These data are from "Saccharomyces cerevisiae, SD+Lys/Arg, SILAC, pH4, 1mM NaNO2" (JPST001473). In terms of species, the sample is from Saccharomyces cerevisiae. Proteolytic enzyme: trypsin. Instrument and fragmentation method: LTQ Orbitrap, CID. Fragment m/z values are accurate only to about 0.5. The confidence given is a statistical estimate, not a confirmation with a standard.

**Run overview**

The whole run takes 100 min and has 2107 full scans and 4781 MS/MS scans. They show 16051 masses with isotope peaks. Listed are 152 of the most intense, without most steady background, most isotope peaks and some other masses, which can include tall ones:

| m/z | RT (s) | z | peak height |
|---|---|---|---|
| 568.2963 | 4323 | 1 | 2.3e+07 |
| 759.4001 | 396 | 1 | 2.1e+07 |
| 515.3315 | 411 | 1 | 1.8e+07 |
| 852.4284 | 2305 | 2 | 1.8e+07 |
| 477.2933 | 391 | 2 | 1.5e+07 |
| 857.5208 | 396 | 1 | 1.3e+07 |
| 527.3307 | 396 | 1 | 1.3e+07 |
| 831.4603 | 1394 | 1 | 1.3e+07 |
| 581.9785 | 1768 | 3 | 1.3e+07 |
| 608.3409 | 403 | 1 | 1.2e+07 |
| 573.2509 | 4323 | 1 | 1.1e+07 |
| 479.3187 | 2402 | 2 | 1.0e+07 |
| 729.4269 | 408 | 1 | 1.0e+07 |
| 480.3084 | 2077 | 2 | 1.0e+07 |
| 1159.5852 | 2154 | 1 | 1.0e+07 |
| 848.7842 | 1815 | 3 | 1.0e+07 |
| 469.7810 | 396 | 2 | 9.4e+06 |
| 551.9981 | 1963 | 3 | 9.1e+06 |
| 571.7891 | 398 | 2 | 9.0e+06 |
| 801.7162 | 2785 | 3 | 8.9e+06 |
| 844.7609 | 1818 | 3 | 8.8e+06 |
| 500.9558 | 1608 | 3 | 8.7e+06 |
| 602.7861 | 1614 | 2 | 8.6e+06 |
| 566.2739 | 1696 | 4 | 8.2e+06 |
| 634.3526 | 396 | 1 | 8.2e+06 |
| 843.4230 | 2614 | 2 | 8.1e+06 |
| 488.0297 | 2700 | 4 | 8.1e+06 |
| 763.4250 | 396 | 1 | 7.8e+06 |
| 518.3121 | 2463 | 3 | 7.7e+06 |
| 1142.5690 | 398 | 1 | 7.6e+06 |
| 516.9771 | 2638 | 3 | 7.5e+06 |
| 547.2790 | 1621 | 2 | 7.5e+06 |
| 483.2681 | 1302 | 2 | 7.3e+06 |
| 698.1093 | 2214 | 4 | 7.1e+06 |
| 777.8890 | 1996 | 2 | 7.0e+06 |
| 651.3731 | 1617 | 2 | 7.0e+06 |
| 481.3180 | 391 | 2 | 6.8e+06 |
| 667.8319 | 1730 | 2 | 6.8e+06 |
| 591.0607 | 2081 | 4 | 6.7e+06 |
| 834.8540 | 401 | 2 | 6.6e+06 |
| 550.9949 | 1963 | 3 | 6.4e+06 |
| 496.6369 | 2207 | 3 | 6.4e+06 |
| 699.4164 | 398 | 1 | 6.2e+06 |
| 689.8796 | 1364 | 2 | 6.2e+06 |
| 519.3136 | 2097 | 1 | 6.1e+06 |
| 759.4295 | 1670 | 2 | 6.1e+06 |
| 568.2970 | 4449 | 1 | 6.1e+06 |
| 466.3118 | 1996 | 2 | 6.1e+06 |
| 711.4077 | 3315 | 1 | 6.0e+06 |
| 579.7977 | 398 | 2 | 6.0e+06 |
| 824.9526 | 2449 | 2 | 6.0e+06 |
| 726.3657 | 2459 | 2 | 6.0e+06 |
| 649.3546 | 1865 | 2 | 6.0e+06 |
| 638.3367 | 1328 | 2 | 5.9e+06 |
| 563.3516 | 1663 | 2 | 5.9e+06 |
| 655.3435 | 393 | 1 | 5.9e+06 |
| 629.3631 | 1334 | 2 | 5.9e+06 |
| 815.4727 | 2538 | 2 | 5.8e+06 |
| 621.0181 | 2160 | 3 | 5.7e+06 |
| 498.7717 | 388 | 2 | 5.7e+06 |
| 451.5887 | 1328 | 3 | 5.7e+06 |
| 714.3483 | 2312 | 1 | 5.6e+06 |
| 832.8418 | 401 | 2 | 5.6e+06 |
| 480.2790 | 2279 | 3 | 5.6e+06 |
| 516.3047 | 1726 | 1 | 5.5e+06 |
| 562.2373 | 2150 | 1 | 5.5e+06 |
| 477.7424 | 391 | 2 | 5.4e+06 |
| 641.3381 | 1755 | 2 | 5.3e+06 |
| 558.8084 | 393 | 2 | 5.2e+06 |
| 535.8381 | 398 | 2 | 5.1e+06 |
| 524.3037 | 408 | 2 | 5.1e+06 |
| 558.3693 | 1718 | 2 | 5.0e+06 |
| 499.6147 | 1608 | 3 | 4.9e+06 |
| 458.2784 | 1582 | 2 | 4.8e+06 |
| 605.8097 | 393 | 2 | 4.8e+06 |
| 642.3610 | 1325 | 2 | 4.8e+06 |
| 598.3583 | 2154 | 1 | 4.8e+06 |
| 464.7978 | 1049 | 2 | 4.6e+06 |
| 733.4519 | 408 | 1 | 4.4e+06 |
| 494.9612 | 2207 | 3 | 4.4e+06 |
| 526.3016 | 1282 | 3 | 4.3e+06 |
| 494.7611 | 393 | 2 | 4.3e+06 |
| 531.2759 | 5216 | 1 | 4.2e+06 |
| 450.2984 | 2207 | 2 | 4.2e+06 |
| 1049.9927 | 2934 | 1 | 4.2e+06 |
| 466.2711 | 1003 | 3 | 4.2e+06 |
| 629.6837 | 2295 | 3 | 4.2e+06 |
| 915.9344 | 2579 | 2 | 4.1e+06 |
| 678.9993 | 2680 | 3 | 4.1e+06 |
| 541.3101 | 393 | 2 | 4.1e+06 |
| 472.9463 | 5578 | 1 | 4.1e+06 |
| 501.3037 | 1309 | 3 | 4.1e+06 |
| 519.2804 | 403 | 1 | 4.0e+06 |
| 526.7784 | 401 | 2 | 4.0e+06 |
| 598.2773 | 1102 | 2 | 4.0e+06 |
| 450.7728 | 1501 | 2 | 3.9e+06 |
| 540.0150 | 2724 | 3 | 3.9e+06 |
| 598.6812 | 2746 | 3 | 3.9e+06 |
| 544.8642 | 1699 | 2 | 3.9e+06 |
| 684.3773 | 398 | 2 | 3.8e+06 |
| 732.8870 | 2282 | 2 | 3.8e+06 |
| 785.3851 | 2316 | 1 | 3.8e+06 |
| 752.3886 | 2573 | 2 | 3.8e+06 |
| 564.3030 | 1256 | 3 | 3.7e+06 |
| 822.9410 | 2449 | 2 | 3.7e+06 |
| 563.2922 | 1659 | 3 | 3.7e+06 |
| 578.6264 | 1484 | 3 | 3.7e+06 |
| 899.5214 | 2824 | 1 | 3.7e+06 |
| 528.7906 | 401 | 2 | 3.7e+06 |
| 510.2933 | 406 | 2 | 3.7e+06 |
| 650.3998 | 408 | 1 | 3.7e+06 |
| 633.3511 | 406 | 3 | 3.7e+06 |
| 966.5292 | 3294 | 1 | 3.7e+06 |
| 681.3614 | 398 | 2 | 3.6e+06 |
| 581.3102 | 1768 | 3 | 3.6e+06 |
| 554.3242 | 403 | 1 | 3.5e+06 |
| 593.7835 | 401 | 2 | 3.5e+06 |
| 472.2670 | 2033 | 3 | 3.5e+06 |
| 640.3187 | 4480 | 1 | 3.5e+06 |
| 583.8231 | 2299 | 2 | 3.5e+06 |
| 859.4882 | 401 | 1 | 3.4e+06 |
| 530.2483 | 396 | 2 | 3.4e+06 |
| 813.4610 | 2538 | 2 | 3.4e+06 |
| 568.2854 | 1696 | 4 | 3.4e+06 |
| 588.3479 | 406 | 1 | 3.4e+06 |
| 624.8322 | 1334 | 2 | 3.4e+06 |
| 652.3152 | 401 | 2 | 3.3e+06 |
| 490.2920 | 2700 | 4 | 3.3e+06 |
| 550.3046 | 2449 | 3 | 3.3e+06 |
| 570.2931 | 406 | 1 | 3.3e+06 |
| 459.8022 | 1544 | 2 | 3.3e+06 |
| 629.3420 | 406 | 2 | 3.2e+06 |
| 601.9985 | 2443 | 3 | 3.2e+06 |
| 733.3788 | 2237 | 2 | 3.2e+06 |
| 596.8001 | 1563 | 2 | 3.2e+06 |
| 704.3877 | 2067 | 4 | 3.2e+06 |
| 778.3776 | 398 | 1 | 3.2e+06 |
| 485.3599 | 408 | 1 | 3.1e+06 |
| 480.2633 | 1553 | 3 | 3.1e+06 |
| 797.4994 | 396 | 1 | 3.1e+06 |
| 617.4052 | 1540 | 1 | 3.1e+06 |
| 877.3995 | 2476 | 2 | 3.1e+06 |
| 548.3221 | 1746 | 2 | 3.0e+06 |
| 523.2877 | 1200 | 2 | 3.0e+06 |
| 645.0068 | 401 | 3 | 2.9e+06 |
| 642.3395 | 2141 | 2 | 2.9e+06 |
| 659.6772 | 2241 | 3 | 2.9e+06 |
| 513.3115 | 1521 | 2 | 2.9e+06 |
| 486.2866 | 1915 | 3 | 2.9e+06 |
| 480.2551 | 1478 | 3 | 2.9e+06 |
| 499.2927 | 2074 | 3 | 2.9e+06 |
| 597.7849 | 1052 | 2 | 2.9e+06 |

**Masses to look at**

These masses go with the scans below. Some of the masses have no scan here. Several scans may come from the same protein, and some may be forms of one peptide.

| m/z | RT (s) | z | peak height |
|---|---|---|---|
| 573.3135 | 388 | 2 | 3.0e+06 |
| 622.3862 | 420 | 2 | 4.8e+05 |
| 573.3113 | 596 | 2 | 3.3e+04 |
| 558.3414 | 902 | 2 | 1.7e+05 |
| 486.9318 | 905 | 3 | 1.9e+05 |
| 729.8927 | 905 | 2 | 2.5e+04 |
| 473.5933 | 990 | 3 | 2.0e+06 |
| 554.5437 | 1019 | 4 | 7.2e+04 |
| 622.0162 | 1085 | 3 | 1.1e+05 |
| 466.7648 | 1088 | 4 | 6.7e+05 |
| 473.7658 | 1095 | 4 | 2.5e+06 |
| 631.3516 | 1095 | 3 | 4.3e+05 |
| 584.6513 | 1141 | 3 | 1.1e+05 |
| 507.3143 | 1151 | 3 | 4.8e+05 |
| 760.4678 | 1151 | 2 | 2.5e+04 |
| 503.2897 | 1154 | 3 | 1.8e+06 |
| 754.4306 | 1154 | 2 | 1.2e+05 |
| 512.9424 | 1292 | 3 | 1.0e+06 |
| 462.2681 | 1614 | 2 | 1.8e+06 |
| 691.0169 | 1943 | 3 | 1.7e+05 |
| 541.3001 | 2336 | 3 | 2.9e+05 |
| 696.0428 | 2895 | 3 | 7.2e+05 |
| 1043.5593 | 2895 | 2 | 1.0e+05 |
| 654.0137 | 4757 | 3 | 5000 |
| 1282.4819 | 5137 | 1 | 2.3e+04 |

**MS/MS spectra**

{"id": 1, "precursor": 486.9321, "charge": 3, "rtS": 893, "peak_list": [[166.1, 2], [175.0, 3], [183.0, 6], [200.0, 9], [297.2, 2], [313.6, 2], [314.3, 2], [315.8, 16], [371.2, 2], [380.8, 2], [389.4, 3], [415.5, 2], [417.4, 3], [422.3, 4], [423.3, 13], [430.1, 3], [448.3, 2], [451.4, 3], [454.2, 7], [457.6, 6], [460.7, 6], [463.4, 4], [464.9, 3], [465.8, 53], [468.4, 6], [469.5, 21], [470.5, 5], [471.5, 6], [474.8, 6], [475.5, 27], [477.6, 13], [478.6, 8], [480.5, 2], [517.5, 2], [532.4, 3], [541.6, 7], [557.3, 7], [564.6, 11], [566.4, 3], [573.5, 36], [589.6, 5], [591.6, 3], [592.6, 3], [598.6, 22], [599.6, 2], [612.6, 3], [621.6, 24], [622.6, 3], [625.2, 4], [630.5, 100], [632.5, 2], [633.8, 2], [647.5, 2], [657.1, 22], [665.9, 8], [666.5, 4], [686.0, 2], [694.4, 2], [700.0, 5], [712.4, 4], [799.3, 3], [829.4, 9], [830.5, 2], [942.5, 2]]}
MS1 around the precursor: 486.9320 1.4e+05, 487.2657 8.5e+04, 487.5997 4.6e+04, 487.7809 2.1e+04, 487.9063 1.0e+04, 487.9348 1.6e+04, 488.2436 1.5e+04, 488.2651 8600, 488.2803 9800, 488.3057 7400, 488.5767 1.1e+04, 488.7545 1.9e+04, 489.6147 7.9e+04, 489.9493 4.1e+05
Peptide call: AQNPM(ox)RDLKIEK
Certainty: firm
Source protein: Large ribosomal subunit protein uL5A (RPL11A, P0C0W9) (or a close relative)
Fragment ions:
- 200.0: b2
- 314.3: b3
- 315.8: y5^2
- 371.2: y3-18
- 389.4: y3
- 451.4: y7^2
- 517.5: y4
- 564.6: y9-18^2
- 573.5: y9^2
- 621.6: y10-18^2
- 630.5: y5 or y10^2
- 657.1: b11^2
- 829.4: b7
- 830.5: b7 13C
- 942.5: b8

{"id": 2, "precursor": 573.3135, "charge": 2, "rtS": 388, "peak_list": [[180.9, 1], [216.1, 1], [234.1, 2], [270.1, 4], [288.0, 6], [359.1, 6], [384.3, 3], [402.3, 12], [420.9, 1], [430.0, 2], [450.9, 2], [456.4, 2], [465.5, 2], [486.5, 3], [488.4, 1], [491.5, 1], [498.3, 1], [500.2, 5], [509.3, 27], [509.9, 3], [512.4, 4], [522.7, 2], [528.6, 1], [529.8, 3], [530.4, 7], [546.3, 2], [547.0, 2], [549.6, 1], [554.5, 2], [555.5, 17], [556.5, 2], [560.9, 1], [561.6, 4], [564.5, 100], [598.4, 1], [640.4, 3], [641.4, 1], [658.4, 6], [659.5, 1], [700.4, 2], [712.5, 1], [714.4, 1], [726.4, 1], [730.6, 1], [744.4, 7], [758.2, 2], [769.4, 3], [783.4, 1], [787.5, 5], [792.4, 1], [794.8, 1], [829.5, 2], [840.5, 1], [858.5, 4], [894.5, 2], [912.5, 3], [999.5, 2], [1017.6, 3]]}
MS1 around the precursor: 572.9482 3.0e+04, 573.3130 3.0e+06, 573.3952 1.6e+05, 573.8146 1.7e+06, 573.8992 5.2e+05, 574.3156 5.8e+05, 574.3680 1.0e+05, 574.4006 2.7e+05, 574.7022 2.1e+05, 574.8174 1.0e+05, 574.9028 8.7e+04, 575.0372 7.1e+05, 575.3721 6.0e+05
Peptide call: (ac)-SSAAEKKPASK
Certainty: firm
Source protein: Histone H2B.2 (HTB2, P02294)
Fragment ions:
- 270.1: b3-18
- 288.0: b3
- 359.1: b4
- 384.3: y4-18
- 402.3: y4
- 430.0: y8^2
- 465.5: y9^2
- 509.3: y10^2
- 512.4: y5-18
- 530.4: y5
- 564.5: precursor-18^2
- 640.4: y6-18
- 658.4: y6
- 659.5: y6 13C
- 744.4: b7
- 769.4: y7-18
- 787.5: y7
- 858.5: y8
- 999.5: b10

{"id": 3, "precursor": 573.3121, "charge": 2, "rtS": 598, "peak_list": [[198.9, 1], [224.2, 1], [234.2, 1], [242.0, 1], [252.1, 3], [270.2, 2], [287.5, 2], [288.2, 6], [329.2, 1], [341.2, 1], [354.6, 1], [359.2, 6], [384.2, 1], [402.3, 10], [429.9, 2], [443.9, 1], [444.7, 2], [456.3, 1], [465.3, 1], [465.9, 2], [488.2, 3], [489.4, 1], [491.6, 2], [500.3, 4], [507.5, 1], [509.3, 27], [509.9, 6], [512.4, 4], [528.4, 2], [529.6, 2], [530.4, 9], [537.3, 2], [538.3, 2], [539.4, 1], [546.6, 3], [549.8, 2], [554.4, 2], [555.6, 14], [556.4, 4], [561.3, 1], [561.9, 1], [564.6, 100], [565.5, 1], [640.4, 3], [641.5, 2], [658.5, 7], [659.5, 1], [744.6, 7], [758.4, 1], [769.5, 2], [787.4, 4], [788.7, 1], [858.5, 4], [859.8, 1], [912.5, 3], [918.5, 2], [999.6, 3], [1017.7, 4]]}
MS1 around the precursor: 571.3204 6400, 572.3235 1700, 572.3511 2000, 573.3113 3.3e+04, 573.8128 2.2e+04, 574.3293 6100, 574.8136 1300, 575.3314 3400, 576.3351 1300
Same precursor as scan 2, but 3 min later. The peaks in common include that scan's b4, y4, y5, y6, y7, y8 and y8^2.
Peptide call: (ac)-SSAAEKKPASK
Certainty: firm
Source protein: Histone H2B.2 (HTB2, P02294)
Fragment ions:
- 270.2: b3-18
- 359.2: b4
- 402.3: y4
- 429.9: y8^2
- 488.2: b5
- 489.4: b5 13C
- 512.4: y5-18
- 530.4: y5
- 564.6: precursor-18^2
- 658.5: y6
- 659.5: y6 13C
- 769.5: y7-18
- 787.4: y7
- 858.5: y8

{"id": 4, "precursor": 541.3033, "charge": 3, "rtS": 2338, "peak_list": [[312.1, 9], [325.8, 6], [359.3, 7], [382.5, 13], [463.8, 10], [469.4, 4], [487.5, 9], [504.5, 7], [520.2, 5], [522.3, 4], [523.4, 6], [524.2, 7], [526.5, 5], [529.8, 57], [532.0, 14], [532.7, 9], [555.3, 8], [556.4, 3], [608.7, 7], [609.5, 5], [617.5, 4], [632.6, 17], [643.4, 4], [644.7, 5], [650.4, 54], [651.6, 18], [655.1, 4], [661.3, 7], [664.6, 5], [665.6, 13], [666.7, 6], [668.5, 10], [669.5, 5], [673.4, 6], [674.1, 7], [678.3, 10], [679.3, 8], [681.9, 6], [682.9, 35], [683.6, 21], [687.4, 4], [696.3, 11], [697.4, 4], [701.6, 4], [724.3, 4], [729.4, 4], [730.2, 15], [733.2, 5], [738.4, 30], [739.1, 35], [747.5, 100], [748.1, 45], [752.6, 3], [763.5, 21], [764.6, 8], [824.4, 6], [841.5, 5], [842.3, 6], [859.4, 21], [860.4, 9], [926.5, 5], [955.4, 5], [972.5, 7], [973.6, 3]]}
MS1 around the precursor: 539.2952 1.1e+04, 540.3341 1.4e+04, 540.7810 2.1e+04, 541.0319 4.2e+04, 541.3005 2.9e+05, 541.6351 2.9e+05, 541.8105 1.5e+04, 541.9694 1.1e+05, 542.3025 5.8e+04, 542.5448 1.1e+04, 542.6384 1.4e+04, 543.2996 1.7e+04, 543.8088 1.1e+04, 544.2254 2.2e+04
Peptide call: KETYSSYIYKVLK
Certainty: firm
Source protein: Histone H2B.2 (HTB2, P02294) (or a close relative)
Fragment ions:
- 382.5: y6^2
- 463.8: y7^2
- 469.4: y4-18
- 487.5: y4
- 522.3: b4
- 632.6: y10^2 or b10^2
- 650.4: y5
- 651.6: y5 13C
- 681.9: b11^2
- 682.9: y11^2
- 696.3: b6
- 697.4: b6 13C
- 738.4: b12^2 or y12-18^2
- 747.5: y12^2
- 763.5: y6
- 764.6: y6 13C
- 859.4: b7
- 860.4: b7 13C
- 926.5: y7
- 972.5: b8
- 973.6: b8 13C

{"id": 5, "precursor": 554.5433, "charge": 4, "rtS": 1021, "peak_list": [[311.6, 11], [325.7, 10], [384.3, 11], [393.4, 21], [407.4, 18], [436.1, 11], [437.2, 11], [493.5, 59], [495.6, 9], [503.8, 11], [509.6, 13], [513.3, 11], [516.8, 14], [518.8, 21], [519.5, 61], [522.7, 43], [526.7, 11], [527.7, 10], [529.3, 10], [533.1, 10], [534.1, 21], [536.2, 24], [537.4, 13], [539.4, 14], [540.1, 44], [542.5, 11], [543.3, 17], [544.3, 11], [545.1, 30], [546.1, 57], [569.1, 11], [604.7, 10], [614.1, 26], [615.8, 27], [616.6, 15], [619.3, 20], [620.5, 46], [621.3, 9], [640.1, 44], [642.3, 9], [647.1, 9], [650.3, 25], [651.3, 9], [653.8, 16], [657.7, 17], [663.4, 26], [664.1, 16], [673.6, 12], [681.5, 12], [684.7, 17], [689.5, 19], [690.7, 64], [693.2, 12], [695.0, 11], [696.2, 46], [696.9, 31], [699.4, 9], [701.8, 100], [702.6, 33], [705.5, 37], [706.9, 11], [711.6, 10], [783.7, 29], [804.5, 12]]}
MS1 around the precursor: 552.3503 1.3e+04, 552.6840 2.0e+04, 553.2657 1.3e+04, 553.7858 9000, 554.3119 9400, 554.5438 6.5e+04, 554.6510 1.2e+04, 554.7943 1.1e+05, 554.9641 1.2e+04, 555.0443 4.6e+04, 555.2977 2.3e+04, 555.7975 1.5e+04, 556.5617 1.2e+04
Peptide call: LNERHYGDLQGKDKAETLK
Certainty: firm
Source protein: Phosphoglycerate mutase 1 (GPM1, P00950)
Fragment ions:
- 407.4: b6^2
- 493.5: b8^2
- 495.6: y9^2
- 513.3: b4
- 522.7: y14^3
- 615.8: y11^2
- 620.5: y16^3
- 642.3: b11^2
- 650.3: b5
- 651.3: b5 13C
- 673.6: y12^2
- 689.5: y6
- 690.7: b18^3
- 701.8: y13^2 or y18^3
- 783.7: y14^2
- 804.5: y7

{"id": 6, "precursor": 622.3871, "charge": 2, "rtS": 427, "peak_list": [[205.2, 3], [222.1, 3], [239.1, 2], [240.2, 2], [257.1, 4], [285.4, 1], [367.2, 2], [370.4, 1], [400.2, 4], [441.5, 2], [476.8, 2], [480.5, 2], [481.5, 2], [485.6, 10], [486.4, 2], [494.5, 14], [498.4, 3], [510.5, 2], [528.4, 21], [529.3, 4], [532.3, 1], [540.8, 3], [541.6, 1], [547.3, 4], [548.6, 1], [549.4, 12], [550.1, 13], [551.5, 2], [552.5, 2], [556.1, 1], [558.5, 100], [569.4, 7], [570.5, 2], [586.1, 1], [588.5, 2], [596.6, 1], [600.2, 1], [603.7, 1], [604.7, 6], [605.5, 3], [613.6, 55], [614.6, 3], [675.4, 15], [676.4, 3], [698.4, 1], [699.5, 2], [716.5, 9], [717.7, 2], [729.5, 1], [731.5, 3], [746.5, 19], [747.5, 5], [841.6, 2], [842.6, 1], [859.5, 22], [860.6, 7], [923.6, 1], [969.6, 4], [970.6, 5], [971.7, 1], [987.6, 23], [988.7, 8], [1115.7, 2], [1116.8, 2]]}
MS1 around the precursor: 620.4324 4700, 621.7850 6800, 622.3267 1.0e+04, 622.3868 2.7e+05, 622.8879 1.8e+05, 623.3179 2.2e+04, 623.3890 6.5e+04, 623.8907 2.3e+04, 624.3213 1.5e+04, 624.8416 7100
Peptide call: KKQIAFPQRK
Certainty: firm
Source protein: Large ribosomal subunit protein uL29A (RPL35A, P0CX84)
Fragment ions:
- 257.1: b2
- 367.2: b3-18
- 494.5: y8^2
- 498.4: b4
- 528.4: y4
- 529.3: y4 13C
- 549.4: b9^2
- 551.5: b5-18
- 558.5: y9^2
- 569.4: b5
- 570.5: b5 13C
- 613.6: precursor-18^2
- 675.4: y5
- 676.4: y5 13C
- 716.5: b6
- 717.7: b6 13C
- 746.5: y6
- 747.5: y6 13C
- 859.5: y7
- 860.6: y7 13C
- 969.6: y8-18
- 970.6: y8-17
- 971.7: y8-17 13C
- 987.6: y8
- 988.7: y8 13C
- 1115.7: y9
- 1116.8: y9 13C

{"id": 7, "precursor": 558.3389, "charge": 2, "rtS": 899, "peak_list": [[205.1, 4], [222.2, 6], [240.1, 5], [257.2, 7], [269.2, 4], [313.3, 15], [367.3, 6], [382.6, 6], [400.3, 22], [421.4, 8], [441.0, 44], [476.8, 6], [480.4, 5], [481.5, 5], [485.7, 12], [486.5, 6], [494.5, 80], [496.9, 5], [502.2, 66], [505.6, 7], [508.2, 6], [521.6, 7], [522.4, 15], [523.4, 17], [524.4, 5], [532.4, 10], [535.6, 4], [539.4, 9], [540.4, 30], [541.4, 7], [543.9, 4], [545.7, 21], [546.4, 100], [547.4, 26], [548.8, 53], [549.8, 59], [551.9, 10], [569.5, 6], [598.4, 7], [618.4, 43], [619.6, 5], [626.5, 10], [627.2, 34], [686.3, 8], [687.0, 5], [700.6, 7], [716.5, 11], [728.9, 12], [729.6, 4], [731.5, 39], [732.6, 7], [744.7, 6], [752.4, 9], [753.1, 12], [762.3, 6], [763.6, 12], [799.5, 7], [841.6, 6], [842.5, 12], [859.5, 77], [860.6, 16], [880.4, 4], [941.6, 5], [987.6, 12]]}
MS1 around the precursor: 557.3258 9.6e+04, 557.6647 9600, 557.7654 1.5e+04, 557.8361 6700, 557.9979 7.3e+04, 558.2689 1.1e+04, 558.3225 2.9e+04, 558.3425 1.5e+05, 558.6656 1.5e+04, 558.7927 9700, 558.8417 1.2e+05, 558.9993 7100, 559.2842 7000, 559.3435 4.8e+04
Against scan 6, the neutral mass is about 128.10 Da lighter. The peaks in common include that scan's b2, b5 and b6. Moved by the same mass: that scan's y4 to 400.3 (y3 here), y6 to 618.4 (y5 here), y7 to 731.5 (y6 here), y8 to 859.5 (y7 here), y9 to 987.6 (y8 here).
Peptide call: KKQIAFPQR
Certainty: firm
Source protein: Large ribosomal subunit protein uL29A (RPL35A, P0CX84)
Fragment ions:
- 240.1: b2-17
- 257.2: b2
- 367.3: b3-18
- 400.3: y3
- 480.4: b4-18
- 494.5: y8^2
- 549.8: precursor-18^2
- 569.5: b5
- 618.4: y5
- 619.6: y5 13C
- 716.5: b6
- 731.5: y6
- 732.6: y6 13C
- 842.5: y7-17
- 859.5: y7
- 860.6: y7 13C
- 941.6: b8
- 987.6: y8

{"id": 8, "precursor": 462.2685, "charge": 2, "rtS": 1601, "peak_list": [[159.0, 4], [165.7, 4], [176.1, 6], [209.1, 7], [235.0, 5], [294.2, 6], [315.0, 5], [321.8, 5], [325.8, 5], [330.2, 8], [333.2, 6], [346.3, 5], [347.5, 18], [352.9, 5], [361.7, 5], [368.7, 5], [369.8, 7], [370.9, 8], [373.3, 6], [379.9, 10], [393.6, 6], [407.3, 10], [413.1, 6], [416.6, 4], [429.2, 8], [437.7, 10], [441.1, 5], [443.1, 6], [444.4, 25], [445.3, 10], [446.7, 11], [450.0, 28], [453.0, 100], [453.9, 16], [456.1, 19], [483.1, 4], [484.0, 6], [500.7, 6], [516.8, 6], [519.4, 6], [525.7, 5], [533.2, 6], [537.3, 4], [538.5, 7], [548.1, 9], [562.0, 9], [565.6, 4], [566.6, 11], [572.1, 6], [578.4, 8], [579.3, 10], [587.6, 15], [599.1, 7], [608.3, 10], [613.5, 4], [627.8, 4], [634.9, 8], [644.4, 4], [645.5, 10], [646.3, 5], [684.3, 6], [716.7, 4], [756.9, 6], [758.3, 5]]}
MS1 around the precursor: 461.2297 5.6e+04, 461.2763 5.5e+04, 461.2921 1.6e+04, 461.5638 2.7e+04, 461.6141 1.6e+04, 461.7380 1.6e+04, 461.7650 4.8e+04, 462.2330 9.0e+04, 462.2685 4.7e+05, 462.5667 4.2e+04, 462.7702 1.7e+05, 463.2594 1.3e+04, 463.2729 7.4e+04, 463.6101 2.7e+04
Peptide call: none found

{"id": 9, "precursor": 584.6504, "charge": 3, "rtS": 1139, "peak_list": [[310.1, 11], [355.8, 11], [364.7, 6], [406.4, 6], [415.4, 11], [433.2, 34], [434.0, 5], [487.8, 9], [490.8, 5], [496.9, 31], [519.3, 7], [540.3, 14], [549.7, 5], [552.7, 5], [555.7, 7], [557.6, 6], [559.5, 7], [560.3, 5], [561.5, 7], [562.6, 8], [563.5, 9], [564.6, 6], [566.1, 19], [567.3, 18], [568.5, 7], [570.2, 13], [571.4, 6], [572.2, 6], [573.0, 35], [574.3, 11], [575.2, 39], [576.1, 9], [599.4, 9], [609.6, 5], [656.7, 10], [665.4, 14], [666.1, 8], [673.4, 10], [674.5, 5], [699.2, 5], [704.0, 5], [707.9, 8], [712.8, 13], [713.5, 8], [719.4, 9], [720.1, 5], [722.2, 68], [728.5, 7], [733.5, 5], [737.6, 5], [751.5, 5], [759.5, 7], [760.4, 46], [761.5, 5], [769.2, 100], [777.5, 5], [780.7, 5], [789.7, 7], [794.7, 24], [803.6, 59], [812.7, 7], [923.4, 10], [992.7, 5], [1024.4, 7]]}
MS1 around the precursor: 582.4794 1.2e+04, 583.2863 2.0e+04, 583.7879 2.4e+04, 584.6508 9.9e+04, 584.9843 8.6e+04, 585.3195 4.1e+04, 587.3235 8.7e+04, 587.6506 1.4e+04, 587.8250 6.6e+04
Peptide call: SKVRKETYSSYIYK
Certainty: firm
Source protein: Histone H2B.2 (HTB2, P02294)
Fragment ions:
- 310.1: y2
- 415.4: b7^2
- 487.8: b8-18^2
- 496.9: b8^2
- 540.3: b9^2
- 599.4: b5
- 665.4: b11^2
- 673.4: y5
- 674.5: y5 13C
- 712.8: b12-18^2
- 719.4: y11^2
- 722.2: b12^2
- 728.5: b6
- 760.4: y6
- 761.5: y6 13C
- 769.2: y12^2
- 803.6: b13^2
- 923.4: y7
- 992.7: b8
- 1024.4: y8

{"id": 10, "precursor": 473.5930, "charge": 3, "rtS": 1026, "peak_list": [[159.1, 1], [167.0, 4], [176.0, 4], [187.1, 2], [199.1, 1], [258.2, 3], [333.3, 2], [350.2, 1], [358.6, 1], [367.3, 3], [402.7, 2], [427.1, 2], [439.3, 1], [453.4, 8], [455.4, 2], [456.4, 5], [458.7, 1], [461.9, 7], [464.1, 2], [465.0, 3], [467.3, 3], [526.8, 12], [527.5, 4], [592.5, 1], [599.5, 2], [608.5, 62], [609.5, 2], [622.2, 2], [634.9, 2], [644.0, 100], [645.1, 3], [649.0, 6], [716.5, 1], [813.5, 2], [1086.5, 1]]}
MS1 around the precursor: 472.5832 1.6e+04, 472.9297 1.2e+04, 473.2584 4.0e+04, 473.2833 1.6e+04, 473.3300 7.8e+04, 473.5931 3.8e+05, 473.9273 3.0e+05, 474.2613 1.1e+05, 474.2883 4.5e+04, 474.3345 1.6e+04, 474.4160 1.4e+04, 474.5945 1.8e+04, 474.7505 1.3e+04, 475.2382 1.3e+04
Peptide call: unknown

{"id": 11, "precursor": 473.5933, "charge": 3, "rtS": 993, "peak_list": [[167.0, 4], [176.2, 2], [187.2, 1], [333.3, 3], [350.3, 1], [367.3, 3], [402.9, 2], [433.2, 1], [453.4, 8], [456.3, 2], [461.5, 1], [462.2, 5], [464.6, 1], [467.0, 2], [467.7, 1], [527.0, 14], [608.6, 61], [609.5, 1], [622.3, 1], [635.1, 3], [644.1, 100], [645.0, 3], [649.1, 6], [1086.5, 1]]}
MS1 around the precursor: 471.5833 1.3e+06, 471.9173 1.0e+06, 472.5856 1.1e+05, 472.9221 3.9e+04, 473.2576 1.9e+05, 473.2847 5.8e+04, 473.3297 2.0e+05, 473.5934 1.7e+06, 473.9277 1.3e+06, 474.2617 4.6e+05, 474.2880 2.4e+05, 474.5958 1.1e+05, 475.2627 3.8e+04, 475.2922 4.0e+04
Peptide call: AK(+4)EQAK(+4)M(ox)EEQAK(+4)
Certainty: speculative
Source protein: Mitochondrial import receptor subunit TOM20 (TOM20, P35180), if the peptide is right
Fragment ions:
- 350.3: y3
- 608.6: y10^2 or y5
- 635.1: b11^2

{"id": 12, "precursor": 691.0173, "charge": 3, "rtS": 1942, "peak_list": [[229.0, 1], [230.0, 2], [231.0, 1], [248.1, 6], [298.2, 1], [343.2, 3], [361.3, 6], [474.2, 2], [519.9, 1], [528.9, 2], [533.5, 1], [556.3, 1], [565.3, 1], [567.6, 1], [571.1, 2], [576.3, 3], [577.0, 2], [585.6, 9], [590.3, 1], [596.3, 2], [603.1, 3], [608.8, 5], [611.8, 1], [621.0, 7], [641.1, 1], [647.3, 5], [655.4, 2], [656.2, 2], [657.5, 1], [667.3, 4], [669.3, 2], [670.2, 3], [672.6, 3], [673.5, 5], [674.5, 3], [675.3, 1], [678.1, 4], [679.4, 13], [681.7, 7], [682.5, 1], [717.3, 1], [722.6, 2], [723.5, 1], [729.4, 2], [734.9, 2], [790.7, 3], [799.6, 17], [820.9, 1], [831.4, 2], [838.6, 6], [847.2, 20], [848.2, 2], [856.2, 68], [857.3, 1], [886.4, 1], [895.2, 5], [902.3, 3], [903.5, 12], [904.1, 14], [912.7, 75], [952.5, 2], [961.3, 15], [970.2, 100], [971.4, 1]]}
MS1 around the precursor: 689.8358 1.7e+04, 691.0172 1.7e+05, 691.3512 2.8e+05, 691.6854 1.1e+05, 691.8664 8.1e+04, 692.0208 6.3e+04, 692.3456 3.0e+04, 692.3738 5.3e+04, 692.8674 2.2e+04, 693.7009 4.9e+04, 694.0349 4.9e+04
Peptide call: EKQDLAKENLANNEILDN
Certainty: firm
Source protein: Uncharacterized protein YKL063C (YKL063C, P35725)
Fragment ions:
- 248.1: y2
- 361.3: y3
- 474.2: y4
- 576.3: b10-18^2
- 585.6: b10^2
- 667.3: b6-18
- 678.1: b12^2
- 734.9: b13^2
- 799.6: b14^2
- 831.4: y7
- 847.2: b15-18^2
- 856.2: b15^2
- 902.3: y8
- 903.5: b16-18^2
- 912.7: b16^2
- 961.3: b17-18^2
- 970.2: b17^2

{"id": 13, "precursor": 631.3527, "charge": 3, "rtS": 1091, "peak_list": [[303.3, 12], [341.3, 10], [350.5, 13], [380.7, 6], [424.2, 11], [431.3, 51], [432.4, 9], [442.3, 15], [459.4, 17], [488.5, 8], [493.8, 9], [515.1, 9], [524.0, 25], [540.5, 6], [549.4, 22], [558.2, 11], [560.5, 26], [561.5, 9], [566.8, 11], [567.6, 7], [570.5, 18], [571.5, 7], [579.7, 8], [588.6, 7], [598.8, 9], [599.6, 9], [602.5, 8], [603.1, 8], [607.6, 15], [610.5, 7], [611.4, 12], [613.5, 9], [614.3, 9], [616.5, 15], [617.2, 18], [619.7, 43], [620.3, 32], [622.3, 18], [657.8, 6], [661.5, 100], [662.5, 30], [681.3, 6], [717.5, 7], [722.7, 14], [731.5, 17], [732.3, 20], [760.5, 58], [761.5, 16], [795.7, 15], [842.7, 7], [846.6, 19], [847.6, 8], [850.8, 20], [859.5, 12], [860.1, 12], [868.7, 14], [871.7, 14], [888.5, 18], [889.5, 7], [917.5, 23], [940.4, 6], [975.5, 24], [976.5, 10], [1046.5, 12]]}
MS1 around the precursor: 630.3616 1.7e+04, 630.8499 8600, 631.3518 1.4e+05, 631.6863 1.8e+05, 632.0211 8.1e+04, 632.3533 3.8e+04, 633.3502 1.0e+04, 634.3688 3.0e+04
Peptide call: RALTKFEASQVTEKQR
Certainty: firm
Source protein: Large ribosomal subunit protein uL29A (RPL35A, P0CX84)
Fragment ions:
- 303.3: y2
- 341.3: b3
- 380.7: y6^2
- 431.3: y3
- 432.4: y3 13C
- 442.3: b4
- 459.4: b8^2
- 488.5: y8^2
- 524.0: y9^2
- 560.5: y4
- 561.5: y4 13C
- 566.8: b10^2
- 570.5: b5
- 571.5: b5 13C
- 588.6: y10^2
- 616.5: b11^2
- 657.8: b12-18^2
- 661.5: y5
- 662.5: y5 13C
- 717.5: b6
- 731.5: b13^2
- 760.5: y6
- 761.5: y6 13C
- 795.7: b14^2
- 846.6: b7
- 847.6: b7 13C
- 859.5: b15^2 or y15-18^2
- 868.7: y15^2
- 888.5: y7
- 889.5: y7 13C
- 917.5: b8
- 975.5: y8
- 976.5: y8 13C
- 1046.5: y9

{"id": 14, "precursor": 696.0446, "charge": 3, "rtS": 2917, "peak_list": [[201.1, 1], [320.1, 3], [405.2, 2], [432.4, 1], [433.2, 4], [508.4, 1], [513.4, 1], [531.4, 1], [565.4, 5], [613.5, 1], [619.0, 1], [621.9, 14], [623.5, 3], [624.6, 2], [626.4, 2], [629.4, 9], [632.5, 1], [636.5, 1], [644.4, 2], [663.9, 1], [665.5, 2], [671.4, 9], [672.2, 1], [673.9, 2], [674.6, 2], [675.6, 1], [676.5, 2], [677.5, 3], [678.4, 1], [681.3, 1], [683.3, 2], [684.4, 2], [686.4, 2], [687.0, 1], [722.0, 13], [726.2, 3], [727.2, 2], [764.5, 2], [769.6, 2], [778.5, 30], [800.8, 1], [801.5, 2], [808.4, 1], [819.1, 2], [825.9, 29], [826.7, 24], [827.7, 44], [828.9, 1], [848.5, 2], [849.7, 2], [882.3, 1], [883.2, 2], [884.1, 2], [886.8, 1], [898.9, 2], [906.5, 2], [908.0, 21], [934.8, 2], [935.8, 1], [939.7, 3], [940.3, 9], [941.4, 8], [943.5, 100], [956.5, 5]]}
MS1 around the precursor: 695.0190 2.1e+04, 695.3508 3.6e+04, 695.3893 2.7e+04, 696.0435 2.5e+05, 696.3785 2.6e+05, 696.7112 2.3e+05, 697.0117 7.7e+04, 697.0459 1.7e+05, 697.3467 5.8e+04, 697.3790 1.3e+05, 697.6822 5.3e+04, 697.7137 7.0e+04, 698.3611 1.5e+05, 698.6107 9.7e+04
Peptide call: SIAC(cam)VLTVINEQQREAVR
Certainty: firm
Source protein: Large ribosomal subunit protein uL29A (RPL35A, P0CX84)
Fragment ions:
- 565.4: y9^2
- 621.9: y10^2
- 629.4: y16^3
- 671.4: y11^2
- 722.0: y12^2
- 778.5: y13^2
- 827.7: y14^2
- 908.0: y15^2
- 943.5: y16^2
- 956.5: b17^2

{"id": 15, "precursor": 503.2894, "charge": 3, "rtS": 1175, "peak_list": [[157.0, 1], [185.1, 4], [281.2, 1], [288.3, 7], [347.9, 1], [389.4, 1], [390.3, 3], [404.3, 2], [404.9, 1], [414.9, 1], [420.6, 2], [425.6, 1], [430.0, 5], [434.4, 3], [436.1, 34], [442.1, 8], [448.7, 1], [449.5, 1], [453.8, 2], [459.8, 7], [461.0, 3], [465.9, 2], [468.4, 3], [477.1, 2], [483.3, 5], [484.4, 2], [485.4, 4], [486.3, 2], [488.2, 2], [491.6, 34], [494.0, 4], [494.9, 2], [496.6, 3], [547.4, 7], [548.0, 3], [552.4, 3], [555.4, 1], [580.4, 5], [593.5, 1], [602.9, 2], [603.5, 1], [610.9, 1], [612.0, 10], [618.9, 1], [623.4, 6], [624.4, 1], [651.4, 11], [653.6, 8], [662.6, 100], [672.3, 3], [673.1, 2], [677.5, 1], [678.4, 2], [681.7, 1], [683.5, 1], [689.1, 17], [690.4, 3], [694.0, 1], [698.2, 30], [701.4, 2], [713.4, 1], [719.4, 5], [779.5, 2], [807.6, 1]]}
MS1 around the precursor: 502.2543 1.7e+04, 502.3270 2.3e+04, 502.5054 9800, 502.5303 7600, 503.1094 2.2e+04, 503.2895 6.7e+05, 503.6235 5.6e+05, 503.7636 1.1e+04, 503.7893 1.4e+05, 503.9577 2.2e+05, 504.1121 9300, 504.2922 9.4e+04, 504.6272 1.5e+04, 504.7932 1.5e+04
Peptide call: IATEASKLAAYNKK
Certainty: firm
Source protein: Histone H2B.2 (HTB2, P02294) (or a close relative)
Fragment ions:
- 185.1: b2
- 404.3: y7^2
- 436.1: y12-18^3
- 442.1: y12^3
- 547.4: y10^2
- 552.4: y4
- 612.0: y11^2
- 623.4: y5
- 624.4: y5 13C
- 653.6: y12-18^2
- 662.6: y12^2
- 689.1: y13-18^2
- 698.2: y13^2
- 701.4: b7

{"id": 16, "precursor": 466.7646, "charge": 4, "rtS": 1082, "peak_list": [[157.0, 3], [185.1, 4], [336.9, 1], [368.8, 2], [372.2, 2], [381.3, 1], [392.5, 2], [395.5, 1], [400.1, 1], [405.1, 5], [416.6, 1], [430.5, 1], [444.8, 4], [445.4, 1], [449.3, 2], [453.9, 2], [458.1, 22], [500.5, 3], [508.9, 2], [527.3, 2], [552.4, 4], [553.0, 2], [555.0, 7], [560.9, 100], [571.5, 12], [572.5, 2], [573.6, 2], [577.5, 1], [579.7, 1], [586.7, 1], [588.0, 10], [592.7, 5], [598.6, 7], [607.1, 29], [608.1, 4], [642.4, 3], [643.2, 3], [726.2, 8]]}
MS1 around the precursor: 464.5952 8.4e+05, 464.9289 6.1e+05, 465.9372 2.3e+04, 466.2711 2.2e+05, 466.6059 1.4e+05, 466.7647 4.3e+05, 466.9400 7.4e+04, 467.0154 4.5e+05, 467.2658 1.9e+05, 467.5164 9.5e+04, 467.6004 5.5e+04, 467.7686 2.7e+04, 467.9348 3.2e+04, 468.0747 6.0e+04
Peptide call: ALTKFEASQVTEKQRK
Certainty: firm
Source protein: Large ribosomal subunit protein uL29A (RPL35A, P0CX84)
Fragment ions:
- 157.0: a2
- 185.1: b2
- 444.8: y7^2
- 508.9: y8^2
- 552.4: y9^2
- 560.9: y14^3
- 588.0: y10^2
- 726.2: y12^2

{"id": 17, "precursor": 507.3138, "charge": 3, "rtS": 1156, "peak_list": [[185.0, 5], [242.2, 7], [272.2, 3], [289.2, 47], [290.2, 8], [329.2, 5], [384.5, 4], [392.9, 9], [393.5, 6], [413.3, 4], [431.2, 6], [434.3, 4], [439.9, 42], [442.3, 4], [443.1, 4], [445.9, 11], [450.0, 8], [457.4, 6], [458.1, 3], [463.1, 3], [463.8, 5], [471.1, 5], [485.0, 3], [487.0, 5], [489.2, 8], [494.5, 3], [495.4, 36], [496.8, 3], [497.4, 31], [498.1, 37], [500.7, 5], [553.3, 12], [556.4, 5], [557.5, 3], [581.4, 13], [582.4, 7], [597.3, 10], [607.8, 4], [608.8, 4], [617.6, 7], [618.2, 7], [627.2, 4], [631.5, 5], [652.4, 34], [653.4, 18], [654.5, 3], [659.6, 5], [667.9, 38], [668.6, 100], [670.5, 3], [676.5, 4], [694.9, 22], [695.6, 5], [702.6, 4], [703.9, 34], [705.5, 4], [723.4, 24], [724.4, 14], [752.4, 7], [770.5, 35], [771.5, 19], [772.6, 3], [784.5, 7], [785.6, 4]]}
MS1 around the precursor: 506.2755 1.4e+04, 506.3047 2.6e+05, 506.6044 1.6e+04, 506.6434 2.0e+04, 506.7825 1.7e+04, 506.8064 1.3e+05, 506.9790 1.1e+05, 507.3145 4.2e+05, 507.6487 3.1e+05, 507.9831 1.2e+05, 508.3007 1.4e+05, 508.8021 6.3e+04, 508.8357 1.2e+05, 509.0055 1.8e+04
Relative to scan 15, the neutral mass is about 12.07 Da heavier. Shared peaks include scan 15's b2. Shifted by that mass, divided by the ion's charge: scan 15's y12^2 to 668.6, y13^2 to 703.9.
Peptide call: IATEASK(+4)LAAYNK(+4)K(+4)
Certainty: firm
Source protein: Histone H2B.2 (HTB2, P02294) (or a close relative)
Fragment ions:
- 185.0: b2
- 553.3: y10^2 or b11-18^2
- 631.5: y5
- 668.6: y12^2
- 694.9: y13-18^2
- 703.9: y13^2
- 705.5: b7

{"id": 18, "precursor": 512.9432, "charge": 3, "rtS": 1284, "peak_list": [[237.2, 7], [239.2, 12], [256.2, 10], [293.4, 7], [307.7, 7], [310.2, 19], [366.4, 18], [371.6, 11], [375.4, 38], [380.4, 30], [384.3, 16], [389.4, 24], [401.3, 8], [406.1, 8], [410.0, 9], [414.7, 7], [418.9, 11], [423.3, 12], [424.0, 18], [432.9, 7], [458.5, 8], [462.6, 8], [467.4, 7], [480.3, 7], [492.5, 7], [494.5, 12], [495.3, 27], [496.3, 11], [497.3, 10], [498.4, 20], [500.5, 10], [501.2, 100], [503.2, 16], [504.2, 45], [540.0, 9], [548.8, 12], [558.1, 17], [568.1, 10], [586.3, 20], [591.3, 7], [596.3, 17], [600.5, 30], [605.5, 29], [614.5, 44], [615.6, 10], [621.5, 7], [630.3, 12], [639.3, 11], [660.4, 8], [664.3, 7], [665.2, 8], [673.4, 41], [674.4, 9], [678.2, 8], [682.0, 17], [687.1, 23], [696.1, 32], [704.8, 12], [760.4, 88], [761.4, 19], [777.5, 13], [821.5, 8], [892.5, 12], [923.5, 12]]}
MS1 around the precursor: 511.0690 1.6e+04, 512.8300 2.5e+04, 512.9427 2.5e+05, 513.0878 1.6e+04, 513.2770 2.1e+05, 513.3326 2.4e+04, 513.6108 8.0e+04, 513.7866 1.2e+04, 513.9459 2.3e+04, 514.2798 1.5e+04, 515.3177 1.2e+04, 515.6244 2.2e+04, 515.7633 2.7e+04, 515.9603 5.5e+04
Against scan 9, the neutral mass is about 215.12 Da lighter. Recurring here: scan 9's y2, y5, y6 and y7. Shifted by that mass, divided by the ion's charge: that scan's b5 to 384.3 (b3 here), b7^2 to 307.7 (b5^2 here), b8 to 777.5 (b6 here), b8^2 to 389.4 (b6^2 here), b9^2 to 432.9 (b7^2 here).
Peptide call: VRKETYSSYIYK
Certainty: firm
Source protein: Histone H2B.2 (HTB2, P02294)
Fragment ions:
- 239.2: b2-17
- 256.2: b2
- 307.7: b5^2
- 310.2: y2
- 384.3: b3
- 389.4: b6^2
- 423.3: y3
- 432.9: b7^2
- 462.6: y7^2
- 467.4: b8-18^2
- 480.3: y11^3
- 548.8: b9-18^2
- 558.1: b9^2
- 586.3: y4
- 605.5: b10-18^2
- 614.5: b10^2
- 673.4: y5
- 674.4: y5 13C
- 687.1: b11-18^2
- 696.1: b11^2
- 760.4: y6
- 761.4: y6 13C
- 777.5: b6
- 923.5: y7

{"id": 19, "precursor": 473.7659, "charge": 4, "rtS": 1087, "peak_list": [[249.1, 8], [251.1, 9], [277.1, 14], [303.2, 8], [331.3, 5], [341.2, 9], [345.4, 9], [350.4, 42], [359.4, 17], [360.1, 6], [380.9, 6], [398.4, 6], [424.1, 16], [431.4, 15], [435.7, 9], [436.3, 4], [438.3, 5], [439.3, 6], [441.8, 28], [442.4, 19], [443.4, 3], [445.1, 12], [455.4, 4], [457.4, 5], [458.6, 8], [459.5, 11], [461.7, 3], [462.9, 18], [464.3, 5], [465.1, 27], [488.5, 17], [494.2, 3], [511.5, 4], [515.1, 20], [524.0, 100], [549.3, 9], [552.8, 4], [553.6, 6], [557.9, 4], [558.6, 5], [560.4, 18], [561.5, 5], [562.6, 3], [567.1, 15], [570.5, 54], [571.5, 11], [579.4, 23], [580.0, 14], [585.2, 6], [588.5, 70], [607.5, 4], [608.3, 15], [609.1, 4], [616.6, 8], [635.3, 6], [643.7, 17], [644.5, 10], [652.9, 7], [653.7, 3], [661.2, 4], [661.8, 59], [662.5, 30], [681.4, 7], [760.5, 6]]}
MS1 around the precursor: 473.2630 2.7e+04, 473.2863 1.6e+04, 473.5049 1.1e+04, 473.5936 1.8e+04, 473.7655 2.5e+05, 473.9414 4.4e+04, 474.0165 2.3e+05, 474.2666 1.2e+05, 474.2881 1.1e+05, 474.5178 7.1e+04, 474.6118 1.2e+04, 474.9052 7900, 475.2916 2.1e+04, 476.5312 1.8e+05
The same neutral mass as scan 13, at another charge and at about the same time. Shared peaks include scan 13's b11^2, y2, y3, y4, y6, y8^2, y9^2 and y10^2.
Peptide call: RALTKFEASQVTEKQR
Certainty: firm
Source protein: Large ribosomal subunit protein uL29A (RPL35A, P0CX84)
Fragment ions:
- 303.2: y2
- 341.2: b3
- 359.4: b6^2
- 424.1: b7^2
- 431.4: y3
- 442.4: b4
- 443.4: b4 13C
- 445.1: y7^2 or b12^3
- 459.5: b8^2
- 488.5: y8^2
- 524.0: y9^2
- 560.4: y4
- 561.5: y4 13C
- 567.1: b10^2
- 570.5: b5
- 571.5: b5 13C
- 588.5: y10^2
- 616.6: b11^2
- 661.8: y11^2
- 760.5: y6

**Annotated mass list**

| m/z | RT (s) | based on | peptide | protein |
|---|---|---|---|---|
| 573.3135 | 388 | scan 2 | (ac)-SSAAEKKPASK | HTB2 |
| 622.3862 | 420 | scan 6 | KKQIAFPQRK | RPL35A |
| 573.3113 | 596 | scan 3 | (ac)-SSAAEKKPASK | HTB2 |
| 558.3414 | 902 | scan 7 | KKQIAFPQR | RPL35A |
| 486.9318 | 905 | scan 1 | AQNPM(ox)RDLKIEK | RPL11A (or a close relative) |
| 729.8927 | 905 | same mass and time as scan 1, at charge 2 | AQNPM(ox)RDLKIEK | RPL11A (or a close relative) |
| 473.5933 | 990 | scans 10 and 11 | AK(+4)EQAK(+4)M(ox)EEQAK(+4) (only a guess) | TOM20, if the peptide is right |
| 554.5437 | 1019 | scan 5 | LNERHYGDLQGKDKAETLK | GPM1 |
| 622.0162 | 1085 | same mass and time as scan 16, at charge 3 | ALTKFEASQVTEKQRK | RPL35A |
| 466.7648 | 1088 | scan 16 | ALTKFEASQVTEKQRK | RPL35A |
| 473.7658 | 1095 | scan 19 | RALTKFEASQVTEKQR | RPL35A |
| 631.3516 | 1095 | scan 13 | RALTKFEASQVTEKQR | RPL35A |
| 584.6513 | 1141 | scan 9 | SKVRKETYSSYIYK | HTB2 |
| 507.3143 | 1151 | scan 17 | IATEASK(+4)LAAYNK(+4)K(+4) | HTB2 (or a close relative) |
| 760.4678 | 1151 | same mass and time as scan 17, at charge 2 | IATEASK(+4)LAAYNK(+4)K(+4) | HTB2 (or a close relative) |
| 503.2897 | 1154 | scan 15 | IATEASKLAAYNKK | HTB2 (or a close relative) |
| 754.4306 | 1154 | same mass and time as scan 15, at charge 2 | IATEASKLAAYNKK | HTB2 (or a close relative) |
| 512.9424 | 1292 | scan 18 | VRKETYSSYIYK | HTB2 |
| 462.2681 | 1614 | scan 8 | unknown | - |
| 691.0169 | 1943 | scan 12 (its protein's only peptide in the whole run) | EKQDLAKENLANNEILDN | YKL063C (rests on one peptide) |
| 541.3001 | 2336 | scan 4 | KETYSSYIYKVLK | HTB2 (or a close relative) |
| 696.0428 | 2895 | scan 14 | SIAC(cam)VLTVINEQQREAVR | RPL35A |
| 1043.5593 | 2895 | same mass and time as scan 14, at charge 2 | SIAC(cam)VLTVINEQQREAVR | RPL35A |
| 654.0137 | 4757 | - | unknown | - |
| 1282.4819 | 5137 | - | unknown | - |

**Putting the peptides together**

- Scans 2, 3, 4, 9, 15, 17 and 18: 5 peptides of Histone H2B.2 (HTB2, P02294). These scans cover residues 2-12, 34-50 and 77-90 of its 131 residues. 2 of the peptides could also come from a close relative.
- Scans 6, 7, 13, 14, 16 and 19: 5 peptides of Large ribosomal subunit protein uL29A (RPL35A, P0CX84). These scans cover residues 50-67 and 90-115 of its 120 residues.